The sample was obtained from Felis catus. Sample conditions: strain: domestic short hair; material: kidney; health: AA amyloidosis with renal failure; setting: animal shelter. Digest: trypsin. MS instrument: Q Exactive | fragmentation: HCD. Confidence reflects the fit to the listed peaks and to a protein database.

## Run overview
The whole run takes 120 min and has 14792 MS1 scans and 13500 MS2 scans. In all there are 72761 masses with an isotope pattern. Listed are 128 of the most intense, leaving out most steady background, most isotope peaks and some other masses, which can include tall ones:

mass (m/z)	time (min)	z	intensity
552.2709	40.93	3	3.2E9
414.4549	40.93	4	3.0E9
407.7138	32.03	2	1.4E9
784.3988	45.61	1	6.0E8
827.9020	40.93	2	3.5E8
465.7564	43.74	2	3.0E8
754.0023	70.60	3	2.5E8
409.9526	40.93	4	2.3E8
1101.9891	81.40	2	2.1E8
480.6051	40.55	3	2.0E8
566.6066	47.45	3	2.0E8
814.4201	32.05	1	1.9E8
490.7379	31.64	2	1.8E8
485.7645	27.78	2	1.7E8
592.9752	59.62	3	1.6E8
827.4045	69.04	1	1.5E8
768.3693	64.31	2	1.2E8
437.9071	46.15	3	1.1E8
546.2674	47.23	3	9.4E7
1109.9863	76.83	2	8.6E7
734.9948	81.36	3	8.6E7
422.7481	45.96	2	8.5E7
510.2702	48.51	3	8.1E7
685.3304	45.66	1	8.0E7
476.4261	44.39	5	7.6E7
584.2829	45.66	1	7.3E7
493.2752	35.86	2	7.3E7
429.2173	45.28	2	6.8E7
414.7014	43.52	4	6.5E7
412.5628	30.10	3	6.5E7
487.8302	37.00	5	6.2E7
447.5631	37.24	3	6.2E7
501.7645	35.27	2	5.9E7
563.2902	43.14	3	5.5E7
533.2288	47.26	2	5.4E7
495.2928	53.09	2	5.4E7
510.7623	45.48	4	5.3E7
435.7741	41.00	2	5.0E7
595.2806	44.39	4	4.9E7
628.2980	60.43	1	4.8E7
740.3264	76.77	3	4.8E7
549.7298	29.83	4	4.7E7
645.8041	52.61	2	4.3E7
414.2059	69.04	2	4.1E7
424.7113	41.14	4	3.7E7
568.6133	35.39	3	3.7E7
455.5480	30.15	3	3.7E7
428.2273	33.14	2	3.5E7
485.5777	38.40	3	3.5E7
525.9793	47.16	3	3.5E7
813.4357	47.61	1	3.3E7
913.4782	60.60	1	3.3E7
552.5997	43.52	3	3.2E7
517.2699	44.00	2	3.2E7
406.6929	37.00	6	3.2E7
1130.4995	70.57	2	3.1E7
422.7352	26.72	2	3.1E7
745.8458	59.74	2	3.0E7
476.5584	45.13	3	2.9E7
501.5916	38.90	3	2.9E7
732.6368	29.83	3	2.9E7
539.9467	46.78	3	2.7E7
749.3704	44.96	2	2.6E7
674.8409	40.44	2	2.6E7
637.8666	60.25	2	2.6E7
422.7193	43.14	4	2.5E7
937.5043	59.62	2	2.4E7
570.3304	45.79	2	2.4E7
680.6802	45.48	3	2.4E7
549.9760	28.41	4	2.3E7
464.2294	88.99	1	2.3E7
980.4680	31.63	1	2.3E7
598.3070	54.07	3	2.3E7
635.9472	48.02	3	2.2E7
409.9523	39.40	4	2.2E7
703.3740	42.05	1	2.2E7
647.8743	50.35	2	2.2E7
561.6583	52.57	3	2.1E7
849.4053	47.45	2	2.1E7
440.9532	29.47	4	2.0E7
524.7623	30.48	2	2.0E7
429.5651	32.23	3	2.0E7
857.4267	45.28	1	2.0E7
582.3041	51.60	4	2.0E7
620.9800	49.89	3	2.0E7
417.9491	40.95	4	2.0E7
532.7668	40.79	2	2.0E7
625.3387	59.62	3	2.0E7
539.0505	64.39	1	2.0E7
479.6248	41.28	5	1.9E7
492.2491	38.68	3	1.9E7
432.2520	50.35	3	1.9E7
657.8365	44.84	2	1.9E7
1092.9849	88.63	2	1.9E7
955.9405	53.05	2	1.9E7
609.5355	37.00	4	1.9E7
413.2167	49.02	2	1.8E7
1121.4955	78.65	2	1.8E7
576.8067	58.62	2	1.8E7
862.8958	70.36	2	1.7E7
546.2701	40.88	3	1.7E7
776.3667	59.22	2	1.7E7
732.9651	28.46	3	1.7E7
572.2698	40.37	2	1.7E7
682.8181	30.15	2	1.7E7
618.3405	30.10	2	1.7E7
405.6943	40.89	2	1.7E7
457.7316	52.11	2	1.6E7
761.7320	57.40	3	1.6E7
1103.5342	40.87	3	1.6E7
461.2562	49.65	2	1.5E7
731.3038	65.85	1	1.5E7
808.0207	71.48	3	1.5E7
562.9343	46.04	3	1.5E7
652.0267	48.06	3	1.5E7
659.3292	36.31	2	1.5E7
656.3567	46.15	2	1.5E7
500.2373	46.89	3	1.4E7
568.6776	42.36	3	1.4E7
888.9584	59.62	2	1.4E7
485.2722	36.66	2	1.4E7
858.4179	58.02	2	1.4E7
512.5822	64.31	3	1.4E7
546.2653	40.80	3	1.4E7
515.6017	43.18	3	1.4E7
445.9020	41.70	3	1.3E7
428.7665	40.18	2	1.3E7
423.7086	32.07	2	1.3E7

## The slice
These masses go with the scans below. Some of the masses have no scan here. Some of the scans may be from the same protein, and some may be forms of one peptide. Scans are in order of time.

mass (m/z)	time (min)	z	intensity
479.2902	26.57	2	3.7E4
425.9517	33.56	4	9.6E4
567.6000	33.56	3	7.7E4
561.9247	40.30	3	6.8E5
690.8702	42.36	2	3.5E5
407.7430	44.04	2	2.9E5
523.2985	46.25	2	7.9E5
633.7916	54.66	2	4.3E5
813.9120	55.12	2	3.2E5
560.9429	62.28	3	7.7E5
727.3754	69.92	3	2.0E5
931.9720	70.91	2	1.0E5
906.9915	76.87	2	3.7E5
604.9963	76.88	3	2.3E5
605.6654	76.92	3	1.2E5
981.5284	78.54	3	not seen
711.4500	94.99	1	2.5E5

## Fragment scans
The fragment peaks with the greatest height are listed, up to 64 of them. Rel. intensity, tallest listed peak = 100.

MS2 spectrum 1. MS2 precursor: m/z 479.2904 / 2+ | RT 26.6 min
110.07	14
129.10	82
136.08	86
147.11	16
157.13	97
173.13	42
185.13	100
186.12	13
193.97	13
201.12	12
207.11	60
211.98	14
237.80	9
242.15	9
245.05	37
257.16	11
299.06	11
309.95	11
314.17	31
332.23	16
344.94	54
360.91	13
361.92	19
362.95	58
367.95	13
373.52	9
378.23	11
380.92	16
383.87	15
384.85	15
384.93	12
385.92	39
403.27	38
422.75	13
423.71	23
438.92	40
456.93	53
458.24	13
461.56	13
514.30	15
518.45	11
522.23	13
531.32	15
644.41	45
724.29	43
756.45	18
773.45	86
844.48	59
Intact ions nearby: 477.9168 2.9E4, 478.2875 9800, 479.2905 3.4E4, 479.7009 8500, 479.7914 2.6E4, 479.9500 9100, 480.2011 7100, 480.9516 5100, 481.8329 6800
Top hit: LAELQAGKK
Confidence: 99%
Protein: Glucosidase 2 subunit beta (PRKCSH, A0ABI7ZR54)
Matched peaks:
y1-H2O 129.10
y1 147.11
a2 157.13
b2 185.13
int AGK 257.16
b3 314.17
y3 332.23
y7-H2O^2 378.23
y4 403.27
y8^2 422.75
y5-NH3 514.30
y5 531.32
y6 644.41
y7 773.45
y8 844.48

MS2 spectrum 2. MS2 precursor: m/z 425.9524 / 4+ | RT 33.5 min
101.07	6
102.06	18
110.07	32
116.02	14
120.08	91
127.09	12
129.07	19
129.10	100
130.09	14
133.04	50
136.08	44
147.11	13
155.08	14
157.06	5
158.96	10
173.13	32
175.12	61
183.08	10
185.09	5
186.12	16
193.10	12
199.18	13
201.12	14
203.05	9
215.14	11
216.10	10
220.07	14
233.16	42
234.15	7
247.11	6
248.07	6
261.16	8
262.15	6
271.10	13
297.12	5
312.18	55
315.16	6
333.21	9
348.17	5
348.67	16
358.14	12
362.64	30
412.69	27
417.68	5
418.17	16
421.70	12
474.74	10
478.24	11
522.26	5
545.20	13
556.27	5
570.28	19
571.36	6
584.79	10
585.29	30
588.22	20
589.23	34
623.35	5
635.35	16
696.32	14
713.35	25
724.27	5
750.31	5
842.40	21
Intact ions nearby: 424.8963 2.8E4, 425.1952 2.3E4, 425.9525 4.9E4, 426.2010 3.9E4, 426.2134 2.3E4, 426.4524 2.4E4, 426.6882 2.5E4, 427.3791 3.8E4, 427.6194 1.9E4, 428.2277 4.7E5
Top hit: C[Carbamidomethyl]SGKEPSLEQC[Carbamidomethyl]LHR
Confidence: 99%
Protein: SRCR domain-containing protein (PRSS12, A0ABI7X0T3)
Matched peaks:
Imm-Q 101.07
Imm-E 102.06
Imm-H 110.07
a1 133.04
y1 175.12
a2 220.07
b2 248.07
y2 312.18
int GKE 315.16
y8^3 348.17
y5-NH3^2 348.67
y6-H2O^2 412.69
y6^2 421.70
y7^2 478.24
b5-NH3 545.20
y9^2 570.28
y4 585.29
y5-NH3 696.32
y5 713.35

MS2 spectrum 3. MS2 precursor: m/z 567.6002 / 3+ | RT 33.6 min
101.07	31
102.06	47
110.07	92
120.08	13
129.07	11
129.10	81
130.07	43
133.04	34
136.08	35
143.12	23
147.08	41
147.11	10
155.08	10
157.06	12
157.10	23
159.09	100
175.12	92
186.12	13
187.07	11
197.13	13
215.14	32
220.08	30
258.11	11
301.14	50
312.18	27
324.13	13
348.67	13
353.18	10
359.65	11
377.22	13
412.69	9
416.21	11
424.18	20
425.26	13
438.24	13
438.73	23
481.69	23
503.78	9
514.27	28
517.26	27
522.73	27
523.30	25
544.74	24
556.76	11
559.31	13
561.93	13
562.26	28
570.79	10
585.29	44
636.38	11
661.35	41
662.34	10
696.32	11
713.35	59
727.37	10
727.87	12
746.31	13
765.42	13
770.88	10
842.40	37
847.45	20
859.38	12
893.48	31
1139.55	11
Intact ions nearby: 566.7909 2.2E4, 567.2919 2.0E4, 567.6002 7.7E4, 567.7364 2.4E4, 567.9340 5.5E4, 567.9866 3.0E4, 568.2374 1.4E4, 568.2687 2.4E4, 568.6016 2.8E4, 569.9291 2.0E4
Same neutral mass as scan 2, at another charge and at about the same time. Shared peaks include that scan's y1, y2, y4 and y5.
Top hit: C[Carbamidomethyl]SGKEPSLEQC[Carbamidomethyl]LHR
Confidence: 99%
Protein: SRCR domain-containing protein (PRSS12, A0ABI7X0T3)
Matched peaks:
Imm-Q 101.07
Imm-E 102.06
Imm-H 110.07
a1 133.04
y1 175.12
a2 220.08
y2 312.18
y5-NH3^2 348.67
y6-H2O^2 412.69
y3 425.26
precursor-NH3^3 561.93
y4 585.29
y5-NH3 696.32
y5 713.35
y12^2 727.37
y12^2 isotope 727.87
b7 746.31
y13^2 770.88
y6 842.40
y9 1139.55
Likely co-fragmented peptide: EIQELYGKR, charge 2, m/z 568.31; its peaks: y4 523.30, y5 636.38, y6 765.42, y7 893.48

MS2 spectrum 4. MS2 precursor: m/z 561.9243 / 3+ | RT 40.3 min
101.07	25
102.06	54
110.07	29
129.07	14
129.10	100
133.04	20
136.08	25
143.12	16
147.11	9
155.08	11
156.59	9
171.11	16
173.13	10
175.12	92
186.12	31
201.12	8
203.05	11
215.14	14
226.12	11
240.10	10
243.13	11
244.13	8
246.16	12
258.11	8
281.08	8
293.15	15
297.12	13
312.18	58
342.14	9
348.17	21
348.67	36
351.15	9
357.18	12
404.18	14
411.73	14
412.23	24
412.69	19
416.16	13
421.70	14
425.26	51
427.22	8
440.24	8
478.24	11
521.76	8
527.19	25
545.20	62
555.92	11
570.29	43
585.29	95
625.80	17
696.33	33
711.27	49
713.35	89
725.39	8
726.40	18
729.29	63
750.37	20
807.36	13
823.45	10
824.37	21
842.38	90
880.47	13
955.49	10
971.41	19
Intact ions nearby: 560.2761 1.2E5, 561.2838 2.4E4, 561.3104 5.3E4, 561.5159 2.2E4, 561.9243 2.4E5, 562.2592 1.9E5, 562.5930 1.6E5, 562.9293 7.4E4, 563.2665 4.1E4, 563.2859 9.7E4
Compared with scan 3, the neutral mass is about 17.03 Da lighter. The peaks in common include scan 3's y1, y2, y3, y4 and y5. Shifted by that mass: scan 3's b7 to 729.29.
Top hit: C[Pyro-carbamidomethyl]SGKEPSLEQC[Carbamidomethyl]LHR
Confidence: 70%
Protein: SRCR domain-containing protein (PRSS12, A0ABI7X0T3), if the peptide is right
Matched peaks:
Imm-Q 101.07
Imm-E 102.06
Imm-H 110.07
Imm-C(cam) 133.04
y2^2 156.59
int SL-CO 173.13
y1 175.12
int GK 186.12
int SL 201.12
a2 203.05
int LE-CO 215.14
int EQ-H2O 240.10
int LE 243.13
int EQ 258.11
y4^2 293.15
y2 312.18
y5-NH3^2 348.67
y5^2 357.18
b4 416.16
y6^2 421.70
y3 425.26
int EPSL 427.22
y7^2 478.24
y8^2 521.76
b5-H2O 527.19
b5 545.20
precursor-H2O^3 555.92
y9^2 570.29
y4 585.29
y10-H2O^2 625.80
y5-NH3 696.33
b7-H2O 711.27
y5 713.35
b7 729.29
b8-H2O 824.37
precursor^2 842.38
b9 971.41

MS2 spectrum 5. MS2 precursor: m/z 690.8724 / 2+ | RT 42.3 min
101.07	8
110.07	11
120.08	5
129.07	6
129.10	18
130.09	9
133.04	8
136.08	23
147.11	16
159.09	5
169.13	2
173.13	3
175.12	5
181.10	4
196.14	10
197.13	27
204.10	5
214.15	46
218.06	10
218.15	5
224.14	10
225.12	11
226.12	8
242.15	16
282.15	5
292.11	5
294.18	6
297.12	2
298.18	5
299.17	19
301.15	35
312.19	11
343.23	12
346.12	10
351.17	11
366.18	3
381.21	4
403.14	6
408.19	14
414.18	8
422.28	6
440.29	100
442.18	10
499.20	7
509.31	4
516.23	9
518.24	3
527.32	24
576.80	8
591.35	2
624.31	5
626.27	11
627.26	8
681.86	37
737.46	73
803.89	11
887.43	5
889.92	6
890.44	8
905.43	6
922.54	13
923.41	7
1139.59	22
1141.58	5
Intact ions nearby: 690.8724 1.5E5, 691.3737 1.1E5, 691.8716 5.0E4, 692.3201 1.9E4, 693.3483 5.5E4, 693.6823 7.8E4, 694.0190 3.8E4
Top hit: QLGC[Carbamidomethyl]GQPLSPPVK
Confidence: 99%
Protein: SRCR domain-containing protein (PRSS12, A0ABI7X0T3)
Matched peaks:
a1 101.07
y1-H2O 129.10
y1-NH3 130.09
Imm-C(cam) 133.04
y1 147.11
int PV-CO 169.13
int PV 197.13
a2 214.15
int GC[Carbamidomethyl] 218.06
b2-H2O 224.14
b2-NH3 225.12
int QP 226.12
b2 242.15
b3-NH3 282.15
int PPV 294.18
int PLS 298.18
b3 299.17
y6-NH3^2 312.19
y3 343.23
int C[Carbamidomethyl]GQ 346.12
int SPPV 381.21
int GC[Carbamidomethyl]GQ 403.14
y4-H2O 422.28
y4 440.29
b4-NH3 442.18
b5-NH3 499.20
y5-H2O 509.31
b5 516.23
y5 527.32
int PLSPPV 591.35
b6-H2O 626.27
b6-NH3 627.26
precursor-H2O^2 681.86
y7 737.46
y9 922.54
y11 1139.59

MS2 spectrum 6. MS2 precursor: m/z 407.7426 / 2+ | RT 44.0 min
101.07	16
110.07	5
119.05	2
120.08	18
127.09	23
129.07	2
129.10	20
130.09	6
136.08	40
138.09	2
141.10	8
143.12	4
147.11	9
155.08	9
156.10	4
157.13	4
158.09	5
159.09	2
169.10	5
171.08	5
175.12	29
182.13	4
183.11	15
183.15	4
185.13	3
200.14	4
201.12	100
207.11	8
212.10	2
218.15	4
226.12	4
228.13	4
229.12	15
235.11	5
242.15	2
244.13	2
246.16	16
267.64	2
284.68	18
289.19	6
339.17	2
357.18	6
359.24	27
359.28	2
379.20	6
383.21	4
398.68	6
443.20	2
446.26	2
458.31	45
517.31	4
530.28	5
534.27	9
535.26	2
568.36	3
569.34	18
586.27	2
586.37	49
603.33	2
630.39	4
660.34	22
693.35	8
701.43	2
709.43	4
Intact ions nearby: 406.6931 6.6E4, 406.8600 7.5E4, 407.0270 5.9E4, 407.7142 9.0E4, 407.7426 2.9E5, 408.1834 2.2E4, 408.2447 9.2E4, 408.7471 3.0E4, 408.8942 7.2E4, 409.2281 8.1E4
Top hit: DLQVLAR
Confidence: 98%
Protein: Carboxylesterase 5A (CES5A, Q8I034)
Matched peaks:
Imm-Q 101.07
int LA-CO 157.13
y1-NH3 158.09
y1 175.12
int LA 185.13
int QV-CO 200.14
a2 201.12
int QV 228.13
b2 229.12
int LQ 242.15
y2 246.16
b3-H2O 339.17
b3 357.18
y3 359.24
y4 458.31
y5-NH3 569.34
y5 586.37

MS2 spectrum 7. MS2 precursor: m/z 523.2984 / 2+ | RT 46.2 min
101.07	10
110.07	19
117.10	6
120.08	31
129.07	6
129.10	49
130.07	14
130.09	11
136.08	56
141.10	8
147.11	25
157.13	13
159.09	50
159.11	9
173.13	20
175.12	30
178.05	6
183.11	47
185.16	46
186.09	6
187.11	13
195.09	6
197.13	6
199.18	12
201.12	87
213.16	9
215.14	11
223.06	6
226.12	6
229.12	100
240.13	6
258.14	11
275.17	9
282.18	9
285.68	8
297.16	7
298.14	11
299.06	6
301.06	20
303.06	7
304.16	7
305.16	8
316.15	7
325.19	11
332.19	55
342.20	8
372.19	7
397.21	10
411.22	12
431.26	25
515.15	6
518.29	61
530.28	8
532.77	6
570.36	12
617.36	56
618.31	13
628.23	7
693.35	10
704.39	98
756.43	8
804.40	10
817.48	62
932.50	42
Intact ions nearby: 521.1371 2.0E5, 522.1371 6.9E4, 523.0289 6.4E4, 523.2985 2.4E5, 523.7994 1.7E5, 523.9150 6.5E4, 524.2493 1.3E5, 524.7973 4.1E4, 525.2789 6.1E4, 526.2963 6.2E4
Top hit: LDLSVSVGQK
Confidence: 99%
Protein: Carboxylesterase 5A (CES5A, Q8I034)
Matched peaks:
Imm-Q 101.07
y1-H2O 129.10
y1-NH3 130.09
y1 147.11
int SV-CO 159.11
int GQ 186.09
int SV 187.11
a2 201.12
b2 229.12
y2-NH3 258.14
y2 275.17
int DLS-H2O 298.14
int DLS 316.15
y3 332.19
b3 342.20
int SVGQ 372.19
b4-H2O 411.22
y4 431.26
y5 518.29
y6 617.36
y7 704.39
y8 817.48
y9 932.50

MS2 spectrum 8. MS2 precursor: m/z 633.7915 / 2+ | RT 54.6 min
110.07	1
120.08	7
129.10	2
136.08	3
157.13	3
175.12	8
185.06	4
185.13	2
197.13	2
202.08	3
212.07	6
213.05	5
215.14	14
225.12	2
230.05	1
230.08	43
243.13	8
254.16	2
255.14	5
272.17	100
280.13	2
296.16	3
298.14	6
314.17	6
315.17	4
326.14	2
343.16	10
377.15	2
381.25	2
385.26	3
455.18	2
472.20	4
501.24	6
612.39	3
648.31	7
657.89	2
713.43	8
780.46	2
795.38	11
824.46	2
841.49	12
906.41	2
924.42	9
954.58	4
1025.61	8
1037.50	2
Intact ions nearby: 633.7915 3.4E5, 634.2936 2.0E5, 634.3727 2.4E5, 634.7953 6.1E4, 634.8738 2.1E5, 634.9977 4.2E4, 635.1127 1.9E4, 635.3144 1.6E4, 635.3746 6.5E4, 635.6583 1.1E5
Top hit: DNIEFFGGDPR
Confidence: 99%
Protein: Carboxylesterase 5A (CES5A, Q8I034)
Matched peaks:
Imm-F 120.08
y1 175.12
a2 202.08
b2-H2O 212.07
b2-NH3 213.05
b2 230.08
y2-H2O 254.16
y2-NH3 255.14
y2 272.17
a3 315.17
b3-NH3 326.14
b3 343.16
int FGGD 377.15
b4-NH3 455.18
b4 472.20
y5 501.24
y6 648.31
y7 795.38
y8-H2O 906.41
y8 924.42
y9 1037.50
Likely co-fragmented peptide: EIAIQTNLLPR, charge 2, m/z 634.37; its peaks: b2 243.13, b3 314.17, y3 385.26, y6 713.43, y7 841.49, y8 954.58, y9 1025.61

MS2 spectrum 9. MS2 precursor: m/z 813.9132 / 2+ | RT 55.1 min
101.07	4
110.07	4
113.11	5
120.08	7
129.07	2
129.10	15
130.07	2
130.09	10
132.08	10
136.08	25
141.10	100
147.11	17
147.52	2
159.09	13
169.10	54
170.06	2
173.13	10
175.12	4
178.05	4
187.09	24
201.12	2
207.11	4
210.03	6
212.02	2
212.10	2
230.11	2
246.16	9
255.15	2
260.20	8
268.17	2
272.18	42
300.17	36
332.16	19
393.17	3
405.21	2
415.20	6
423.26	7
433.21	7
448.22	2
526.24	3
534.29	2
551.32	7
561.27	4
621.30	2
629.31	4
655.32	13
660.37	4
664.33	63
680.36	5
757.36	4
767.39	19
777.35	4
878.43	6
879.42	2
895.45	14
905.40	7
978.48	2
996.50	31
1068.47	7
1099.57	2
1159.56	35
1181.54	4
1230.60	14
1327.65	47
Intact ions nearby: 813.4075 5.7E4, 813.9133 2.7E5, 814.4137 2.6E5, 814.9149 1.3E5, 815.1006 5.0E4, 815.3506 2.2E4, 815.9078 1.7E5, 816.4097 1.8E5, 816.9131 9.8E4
Top hit: LWPAYTQSEQYLK
Confidence: 99%
Protein: Carboxylesterase 5A (CES5A, Q8I034)
Matched peaks:
Imm-Q 101.07
y1-H2O 129.10
y1-NH3 130.09
Imm-Y 136.08
int PA-CO 141.10
y1 147.11
Imm-W 159.09
int PA 169.10
int TQ-H2O 212.10
int TQ 230.11
y2 260.20
a2 272.18
b2 300.17
int PAY 332.16
int YTQ 393.17
int QYL 405.21
y3 423.26
int PAYT 433.21
y4-NH3 534.29
y4 551.32
y11-H2O^2 655.32
y11^2 664.33
y5 680.36
y6 767.39
y7-NH3 878.43
y7 895.45
y8-H2O 978.48
y8 996.50
y9 1159.56
y10 1230.60
y11 1327.65

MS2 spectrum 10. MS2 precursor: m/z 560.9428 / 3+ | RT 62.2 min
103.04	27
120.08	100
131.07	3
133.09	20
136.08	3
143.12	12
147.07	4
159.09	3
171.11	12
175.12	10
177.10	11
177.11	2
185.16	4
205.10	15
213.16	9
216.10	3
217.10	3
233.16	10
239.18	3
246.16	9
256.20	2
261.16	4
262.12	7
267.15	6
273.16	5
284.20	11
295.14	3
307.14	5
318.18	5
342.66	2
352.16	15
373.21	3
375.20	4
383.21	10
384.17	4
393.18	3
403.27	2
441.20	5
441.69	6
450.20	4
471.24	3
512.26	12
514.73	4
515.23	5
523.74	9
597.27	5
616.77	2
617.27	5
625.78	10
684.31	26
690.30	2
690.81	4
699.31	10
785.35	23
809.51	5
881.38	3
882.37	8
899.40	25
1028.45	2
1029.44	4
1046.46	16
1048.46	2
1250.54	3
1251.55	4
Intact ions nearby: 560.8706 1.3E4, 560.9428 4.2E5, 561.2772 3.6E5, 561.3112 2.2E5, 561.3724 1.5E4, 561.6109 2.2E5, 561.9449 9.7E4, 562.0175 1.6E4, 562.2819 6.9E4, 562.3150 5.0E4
Top hit: LGIFGFFNTGDEHAR
Confidence: 99%
Protein: a variant or close relative of Carboxylesterase 5A (CES5A, Q8I034)
Matched peaks:
Imm-F 120.08
a2 143.12
b2 171.11
y1 175.12
int FG-CO 177.10
int FG 205.10
int NT 216.10
int IF-CO 233.16
y2 246.16
a3 256.20
int IF 261.16
int FN 262.12
int FF-CO 267.15
b3 284.20
int FF 295.14
int GIF 318.18
y6^2 342.66
int FGF 352.16
int GIFG 375.20
y3 383.21
y7-H2O^2 384.17
y7^2 393.18
y8-H2O^2 441.20
y8-NH3^2 441.69
y8^2 450.20
y4 512.26
y9-H2O^2 514.73
y9-NH3^2 515.23
y9^2 523.74
y10^2 597.27
y11-H2O^2 616.77
y11-NH3^2 617.27
y11^2 625.78
y6 684.31
y12-H2O^2 690.30
y12-NH3^2 690.81
y12^2 699.31
y7 785.35
y8-H2O 881.38
y8-NH3 882.37
y8 899.40
y9-H2O 1028.45
y9-NH3 1029.44
y9 1046.46

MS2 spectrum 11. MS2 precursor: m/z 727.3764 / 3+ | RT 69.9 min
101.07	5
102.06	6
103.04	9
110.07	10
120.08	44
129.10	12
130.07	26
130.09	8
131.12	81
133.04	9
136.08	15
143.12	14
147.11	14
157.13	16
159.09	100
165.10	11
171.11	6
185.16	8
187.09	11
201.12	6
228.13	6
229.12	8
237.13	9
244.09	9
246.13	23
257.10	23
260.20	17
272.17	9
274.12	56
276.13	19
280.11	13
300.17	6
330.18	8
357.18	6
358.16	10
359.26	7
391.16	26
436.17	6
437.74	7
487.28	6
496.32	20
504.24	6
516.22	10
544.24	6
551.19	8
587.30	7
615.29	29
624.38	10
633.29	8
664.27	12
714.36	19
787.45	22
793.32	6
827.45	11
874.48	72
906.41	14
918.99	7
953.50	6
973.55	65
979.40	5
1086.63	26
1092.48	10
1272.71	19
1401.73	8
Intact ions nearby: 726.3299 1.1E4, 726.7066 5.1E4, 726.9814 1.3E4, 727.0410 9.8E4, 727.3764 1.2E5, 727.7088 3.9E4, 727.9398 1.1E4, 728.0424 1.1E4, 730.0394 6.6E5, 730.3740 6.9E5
Top hit: LC[Carbamidomethyl]FQDLEWLVSYQHVLK with an M+2 precursor
Confidence: 99%
Protein: Carboxylesterase 5A (CES5A, Q8I034)
Matched peaks:
Imm-Q 101.07
Imm-E 102.06
Imm-H 110.07
Imm-F 120.08
y1-H2O 129.10
y1-NH3 130.09
Imm-C(cam) 133.04
Imm-Y 136.08
y1 147.11
Imm-W 159.09
int DL-CO 201.12
int DL 229.12
int HV 237.13
int QD 244.09
a2 246.13
y2 260.20
int WL-CO 272.17
b2 274.12
int FQ 276.13
int WL 300.17
int QDL 357.18
int DLE 358.16
y3 359.26
int FQD 391.16
int C[Carbamidomethyl]FQ 436.17
y7^2 437.74
y8^2 487.28
y4 496.32
int SYQH 516.22
int DLEW 544.24
int C[Carbamidomethyl]FQD 551.19
y5 624.38
b5 664.27
y6 787.45
y7 874.48
b7 906.41
y8 973.55
y9 1086.63
b8 1092.48
y10 1272.71

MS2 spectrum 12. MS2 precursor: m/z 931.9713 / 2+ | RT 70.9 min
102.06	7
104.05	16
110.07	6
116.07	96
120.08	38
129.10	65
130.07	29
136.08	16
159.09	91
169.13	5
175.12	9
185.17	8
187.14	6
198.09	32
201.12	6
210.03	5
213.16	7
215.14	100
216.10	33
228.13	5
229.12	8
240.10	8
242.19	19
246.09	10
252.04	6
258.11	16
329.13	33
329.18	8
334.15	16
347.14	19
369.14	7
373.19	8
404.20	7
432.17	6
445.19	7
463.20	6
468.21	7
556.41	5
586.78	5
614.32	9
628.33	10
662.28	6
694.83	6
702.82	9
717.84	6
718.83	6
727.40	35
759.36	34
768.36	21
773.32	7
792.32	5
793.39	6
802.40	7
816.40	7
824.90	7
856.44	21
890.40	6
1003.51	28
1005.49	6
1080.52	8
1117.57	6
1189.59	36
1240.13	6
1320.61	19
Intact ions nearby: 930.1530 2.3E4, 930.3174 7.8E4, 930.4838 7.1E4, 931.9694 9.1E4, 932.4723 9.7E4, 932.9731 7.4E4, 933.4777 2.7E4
Top hit: LKEQEVEFWMNTIVP
Confidence: 99%
Protein: Carboxylesterase 5A (CES5A, Q8I034)
Matched peaks:
Imm-E 102.06
Imm-M 104.05
y1 116.07
Imm-F 120.08
Imm-W 159.09
int IV-CO 185.17
int NT-H2O 198.09
int EV-CO 201.12
int IV 213.16
y2 215.14
int NT 216.10
int EV 229.12
int EQ-H2O 240.10
b2 242.19
int MN 246.09
int EQ 258.11
int MNT-H2O 329.13
int NTI 329.18
int FW 334.15
int MNT 347.14
int WMN 432.17
int EFW-H2O 445.19
int EFW 463.20
b9-NH3^2 586.78
b5 628.33
b11^2 717.84
b6 727.40
b12-H2O^2 759.36
b12^2 768.36
b13-NH3^2 816.40
b13^2 824.90
b7 856.44
b8 1003.51
b9 1189.59

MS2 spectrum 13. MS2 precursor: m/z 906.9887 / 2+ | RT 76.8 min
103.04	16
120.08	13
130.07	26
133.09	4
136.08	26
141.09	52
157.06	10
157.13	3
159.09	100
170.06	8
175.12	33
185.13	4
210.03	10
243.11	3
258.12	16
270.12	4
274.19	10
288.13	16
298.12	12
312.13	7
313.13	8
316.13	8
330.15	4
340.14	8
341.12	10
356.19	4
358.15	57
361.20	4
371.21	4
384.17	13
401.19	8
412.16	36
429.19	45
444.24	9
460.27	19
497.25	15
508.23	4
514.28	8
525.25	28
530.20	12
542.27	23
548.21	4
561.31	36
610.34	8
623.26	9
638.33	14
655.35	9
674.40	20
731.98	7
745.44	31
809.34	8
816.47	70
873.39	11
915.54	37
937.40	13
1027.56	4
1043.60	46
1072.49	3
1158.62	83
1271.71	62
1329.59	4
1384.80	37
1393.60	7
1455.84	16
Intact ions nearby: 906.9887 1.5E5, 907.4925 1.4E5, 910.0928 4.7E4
Top hit: GNWALLDQVAALTWVR
Confidence: 98%
Protein: Carboxylesterase 5A (CES5A, Q8I034)
Matched peaks:
int AL-CO 157.13
Imm-W 159.09
y1 175.12
int AL 185.13
int WA 258.12
int TW-H2O 270.12
y2 274.19
int TW 288.13
a3 330.15
b3-H2O 340.14
b3-NH3 341.12
b3 358.15
int WAL 371.21
a4 401.19
b4-NH3 412.16
b4 429.19
y3 460.27
a5 514.28
b5-NH3 525.25
b5 542.27
y4 561.31
b6-NH3 638.33
b6 655.35
y5 674.40
y6 745.44
y7 816.47
y8 915.54
y9 1043.60
y10 1158.62
y11 1271.71
y12 1384.80
y13 1455.84

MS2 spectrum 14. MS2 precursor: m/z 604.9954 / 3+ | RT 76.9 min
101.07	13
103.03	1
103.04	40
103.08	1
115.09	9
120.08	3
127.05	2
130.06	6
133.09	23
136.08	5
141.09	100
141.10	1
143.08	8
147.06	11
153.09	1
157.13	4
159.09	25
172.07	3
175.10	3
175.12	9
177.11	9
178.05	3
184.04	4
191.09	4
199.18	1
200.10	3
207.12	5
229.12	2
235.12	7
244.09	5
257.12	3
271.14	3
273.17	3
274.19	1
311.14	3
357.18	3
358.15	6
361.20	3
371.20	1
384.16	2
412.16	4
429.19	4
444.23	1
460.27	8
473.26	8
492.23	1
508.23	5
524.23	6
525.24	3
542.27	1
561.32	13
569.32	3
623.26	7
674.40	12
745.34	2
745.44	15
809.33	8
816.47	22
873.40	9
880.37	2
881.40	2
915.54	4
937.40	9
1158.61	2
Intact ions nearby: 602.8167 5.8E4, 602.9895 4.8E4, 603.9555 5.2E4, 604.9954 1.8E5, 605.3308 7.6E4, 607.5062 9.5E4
The same neutral mass as scan 13, in a different charge state and at about the same time. Shared peaks include scan 13's y2, y3, y4, y5, y6, y7, y8 and y10.
Top hit: GNWALLDQVAALTWVR
Confidence: 99%
Protein: Carboxylesterase 5A (CES5A, Q8I034)
Matched peaks:
Imm-Q 101.07
Imm-W 159.09
b2 172.07
y1 175.12
y2 274.19
int LDQ 357.18
b3 358.15
b4-NH3 412.16
b4 429.19
y3 460.27
b5-NH3 525.24
b5 542.27
y4 561.32
y5 674.40
y6 745.44
y7 816.47
y8 915.54
y10 1158.61

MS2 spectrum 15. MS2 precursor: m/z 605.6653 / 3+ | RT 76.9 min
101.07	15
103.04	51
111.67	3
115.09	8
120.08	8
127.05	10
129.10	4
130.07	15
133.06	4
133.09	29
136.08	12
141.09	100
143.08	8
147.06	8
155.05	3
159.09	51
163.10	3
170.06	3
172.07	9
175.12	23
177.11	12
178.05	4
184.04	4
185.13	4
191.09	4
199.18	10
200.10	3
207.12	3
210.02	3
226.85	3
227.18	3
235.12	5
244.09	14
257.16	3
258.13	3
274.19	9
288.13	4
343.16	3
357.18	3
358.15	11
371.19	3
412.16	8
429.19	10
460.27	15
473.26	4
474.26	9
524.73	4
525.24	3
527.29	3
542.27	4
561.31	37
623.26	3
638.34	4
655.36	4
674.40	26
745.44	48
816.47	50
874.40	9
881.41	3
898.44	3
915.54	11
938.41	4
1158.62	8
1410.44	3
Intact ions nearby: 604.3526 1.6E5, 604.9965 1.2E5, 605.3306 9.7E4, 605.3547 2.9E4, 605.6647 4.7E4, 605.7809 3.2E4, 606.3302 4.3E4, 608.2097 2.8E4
Top hit: GNWALLDQVAALTWVR with an M+2 precursor
Confidence: 99%
Protein: Carboxylesterase 5A (CES5A, Q8I034)
Matched peaks:
Imm-Q 101.07
int AA-CO 115.09
int AA 143.08
b2-NH3 155.05
Imm-W 159.09
b2 172.07
y1 175.12
int AL 185.13
int LL-CO 199.18
int LL 227.18
int DQ 244.09
y2-NH3 257.16
int WA 258.13
y2 274.19
int TW 288.13
int DQV 343.16
int LDQ 357.18
b3 358.15
b4-NH3 412.16
b4 429.19
y3 460.27
b5-NH3 525.24
b5 542.27
y4 561.31
b6-NH3 638.34
b6 655.36
y5 674.40
y6 745.44
y7 816.47
b8-NH3 881.41
b8 898.44
y8 915.54
y10 1158.62

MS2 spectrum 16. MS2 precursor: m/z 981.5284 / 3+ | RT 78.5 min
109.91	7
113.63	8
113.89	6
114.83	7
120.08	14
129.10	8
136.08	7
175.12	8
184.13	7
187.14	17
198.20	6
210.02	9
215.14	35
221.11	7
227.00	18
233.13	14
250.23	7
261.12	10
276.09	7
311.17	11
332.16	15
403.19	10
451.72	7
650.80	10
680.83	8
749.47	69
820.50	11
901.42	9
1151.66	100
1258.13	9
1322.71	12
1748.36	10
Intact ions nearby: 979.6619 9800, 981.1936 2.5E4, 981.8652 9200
Top hit: QTTVLGSTMPVNMFLGIPYAAPPLGPLR with an M+1 precursor
Confidence: 60%
Protein: a variant or close relative of Carboxylesterase 5A (CES5A, Q8I034), if the peptide is right
Matched peaks:
Imm-F 120.08
Imm-Y 136.08
y1 175.12
int PY-CO 233.13
int PY 261.12
int PVN 311.17
int PYA 332.16
y7 749.47
y8 820.50
y11 1151.66

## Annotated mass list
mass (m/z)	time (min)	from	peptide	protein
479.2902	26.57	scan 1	LAELQAGKK	PRKCSH
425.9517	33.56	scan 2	C[Carbamidomethyl]SGKEPSLEQC[Carbamidomethyl]LHR	PRSS12
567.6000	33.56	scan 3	C[Carbamidomethyl]SGKEPSLEQC[Carbamidomethyl]LHR	PRSS12
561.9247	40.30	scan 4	C[Pyro-carbamidomethyl]SGKEPSLEQC[Carbamidomethyl]LHR (uncertain)	PRSS12, if the peptide is right
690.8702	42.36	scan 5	QLGC[Carbamidomethyl]GQPLSPPVK	PRSS12
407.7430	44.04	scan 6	DLQVLAR	CES5A
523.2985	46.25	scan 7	LDLSVSVGQK	CES5A
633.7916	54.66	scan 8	DNIEFFGGDPR	CES5A
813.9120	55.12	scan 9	LWPAYTQSEQYLK	CES5A
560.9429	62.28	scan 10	LGIFGFFNTGDEHAR	a variant or close relative of CES5A
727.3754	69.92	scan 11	LC[Carbamidomethyl]FQDLEWLVSYQHVLK with an M+2 precursor	CES5A
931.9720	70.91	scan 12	LKEQEVEFWMNTIVP	CES5A
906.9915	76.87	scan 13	GNWALLDQVAALTWVR	CES5A
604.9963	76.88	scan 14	GNWALLDQVAALTWVR	CES5A
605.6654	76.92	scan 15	GNWALLDQVAALTWVR with an M+2 precursor	CES5A
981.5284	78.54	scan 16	QTTVLGSTMPVNMFLGIPYAAPPLGPLR with an M+1 precursor (uncertain)	a variant or close relative of CES5A, if the peptide is right
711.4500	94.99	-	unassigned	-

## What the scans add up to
- Scans 2, 3 and 5: 2 peptides of SRCR domain-containing protein (PRSS12, A0ABI7X0T3). These scans cover residues 439-451 and 470-483 of its 523 residues. Scan 4 may belong here too.
- Scans 6, 7, 8, 9, 10, 11, 12, 13, 14 and 15: 8 peptides of Carboxylesterase 5A (CES5A, Q8I034) or of its close relatives. Scan 16 may belong here too.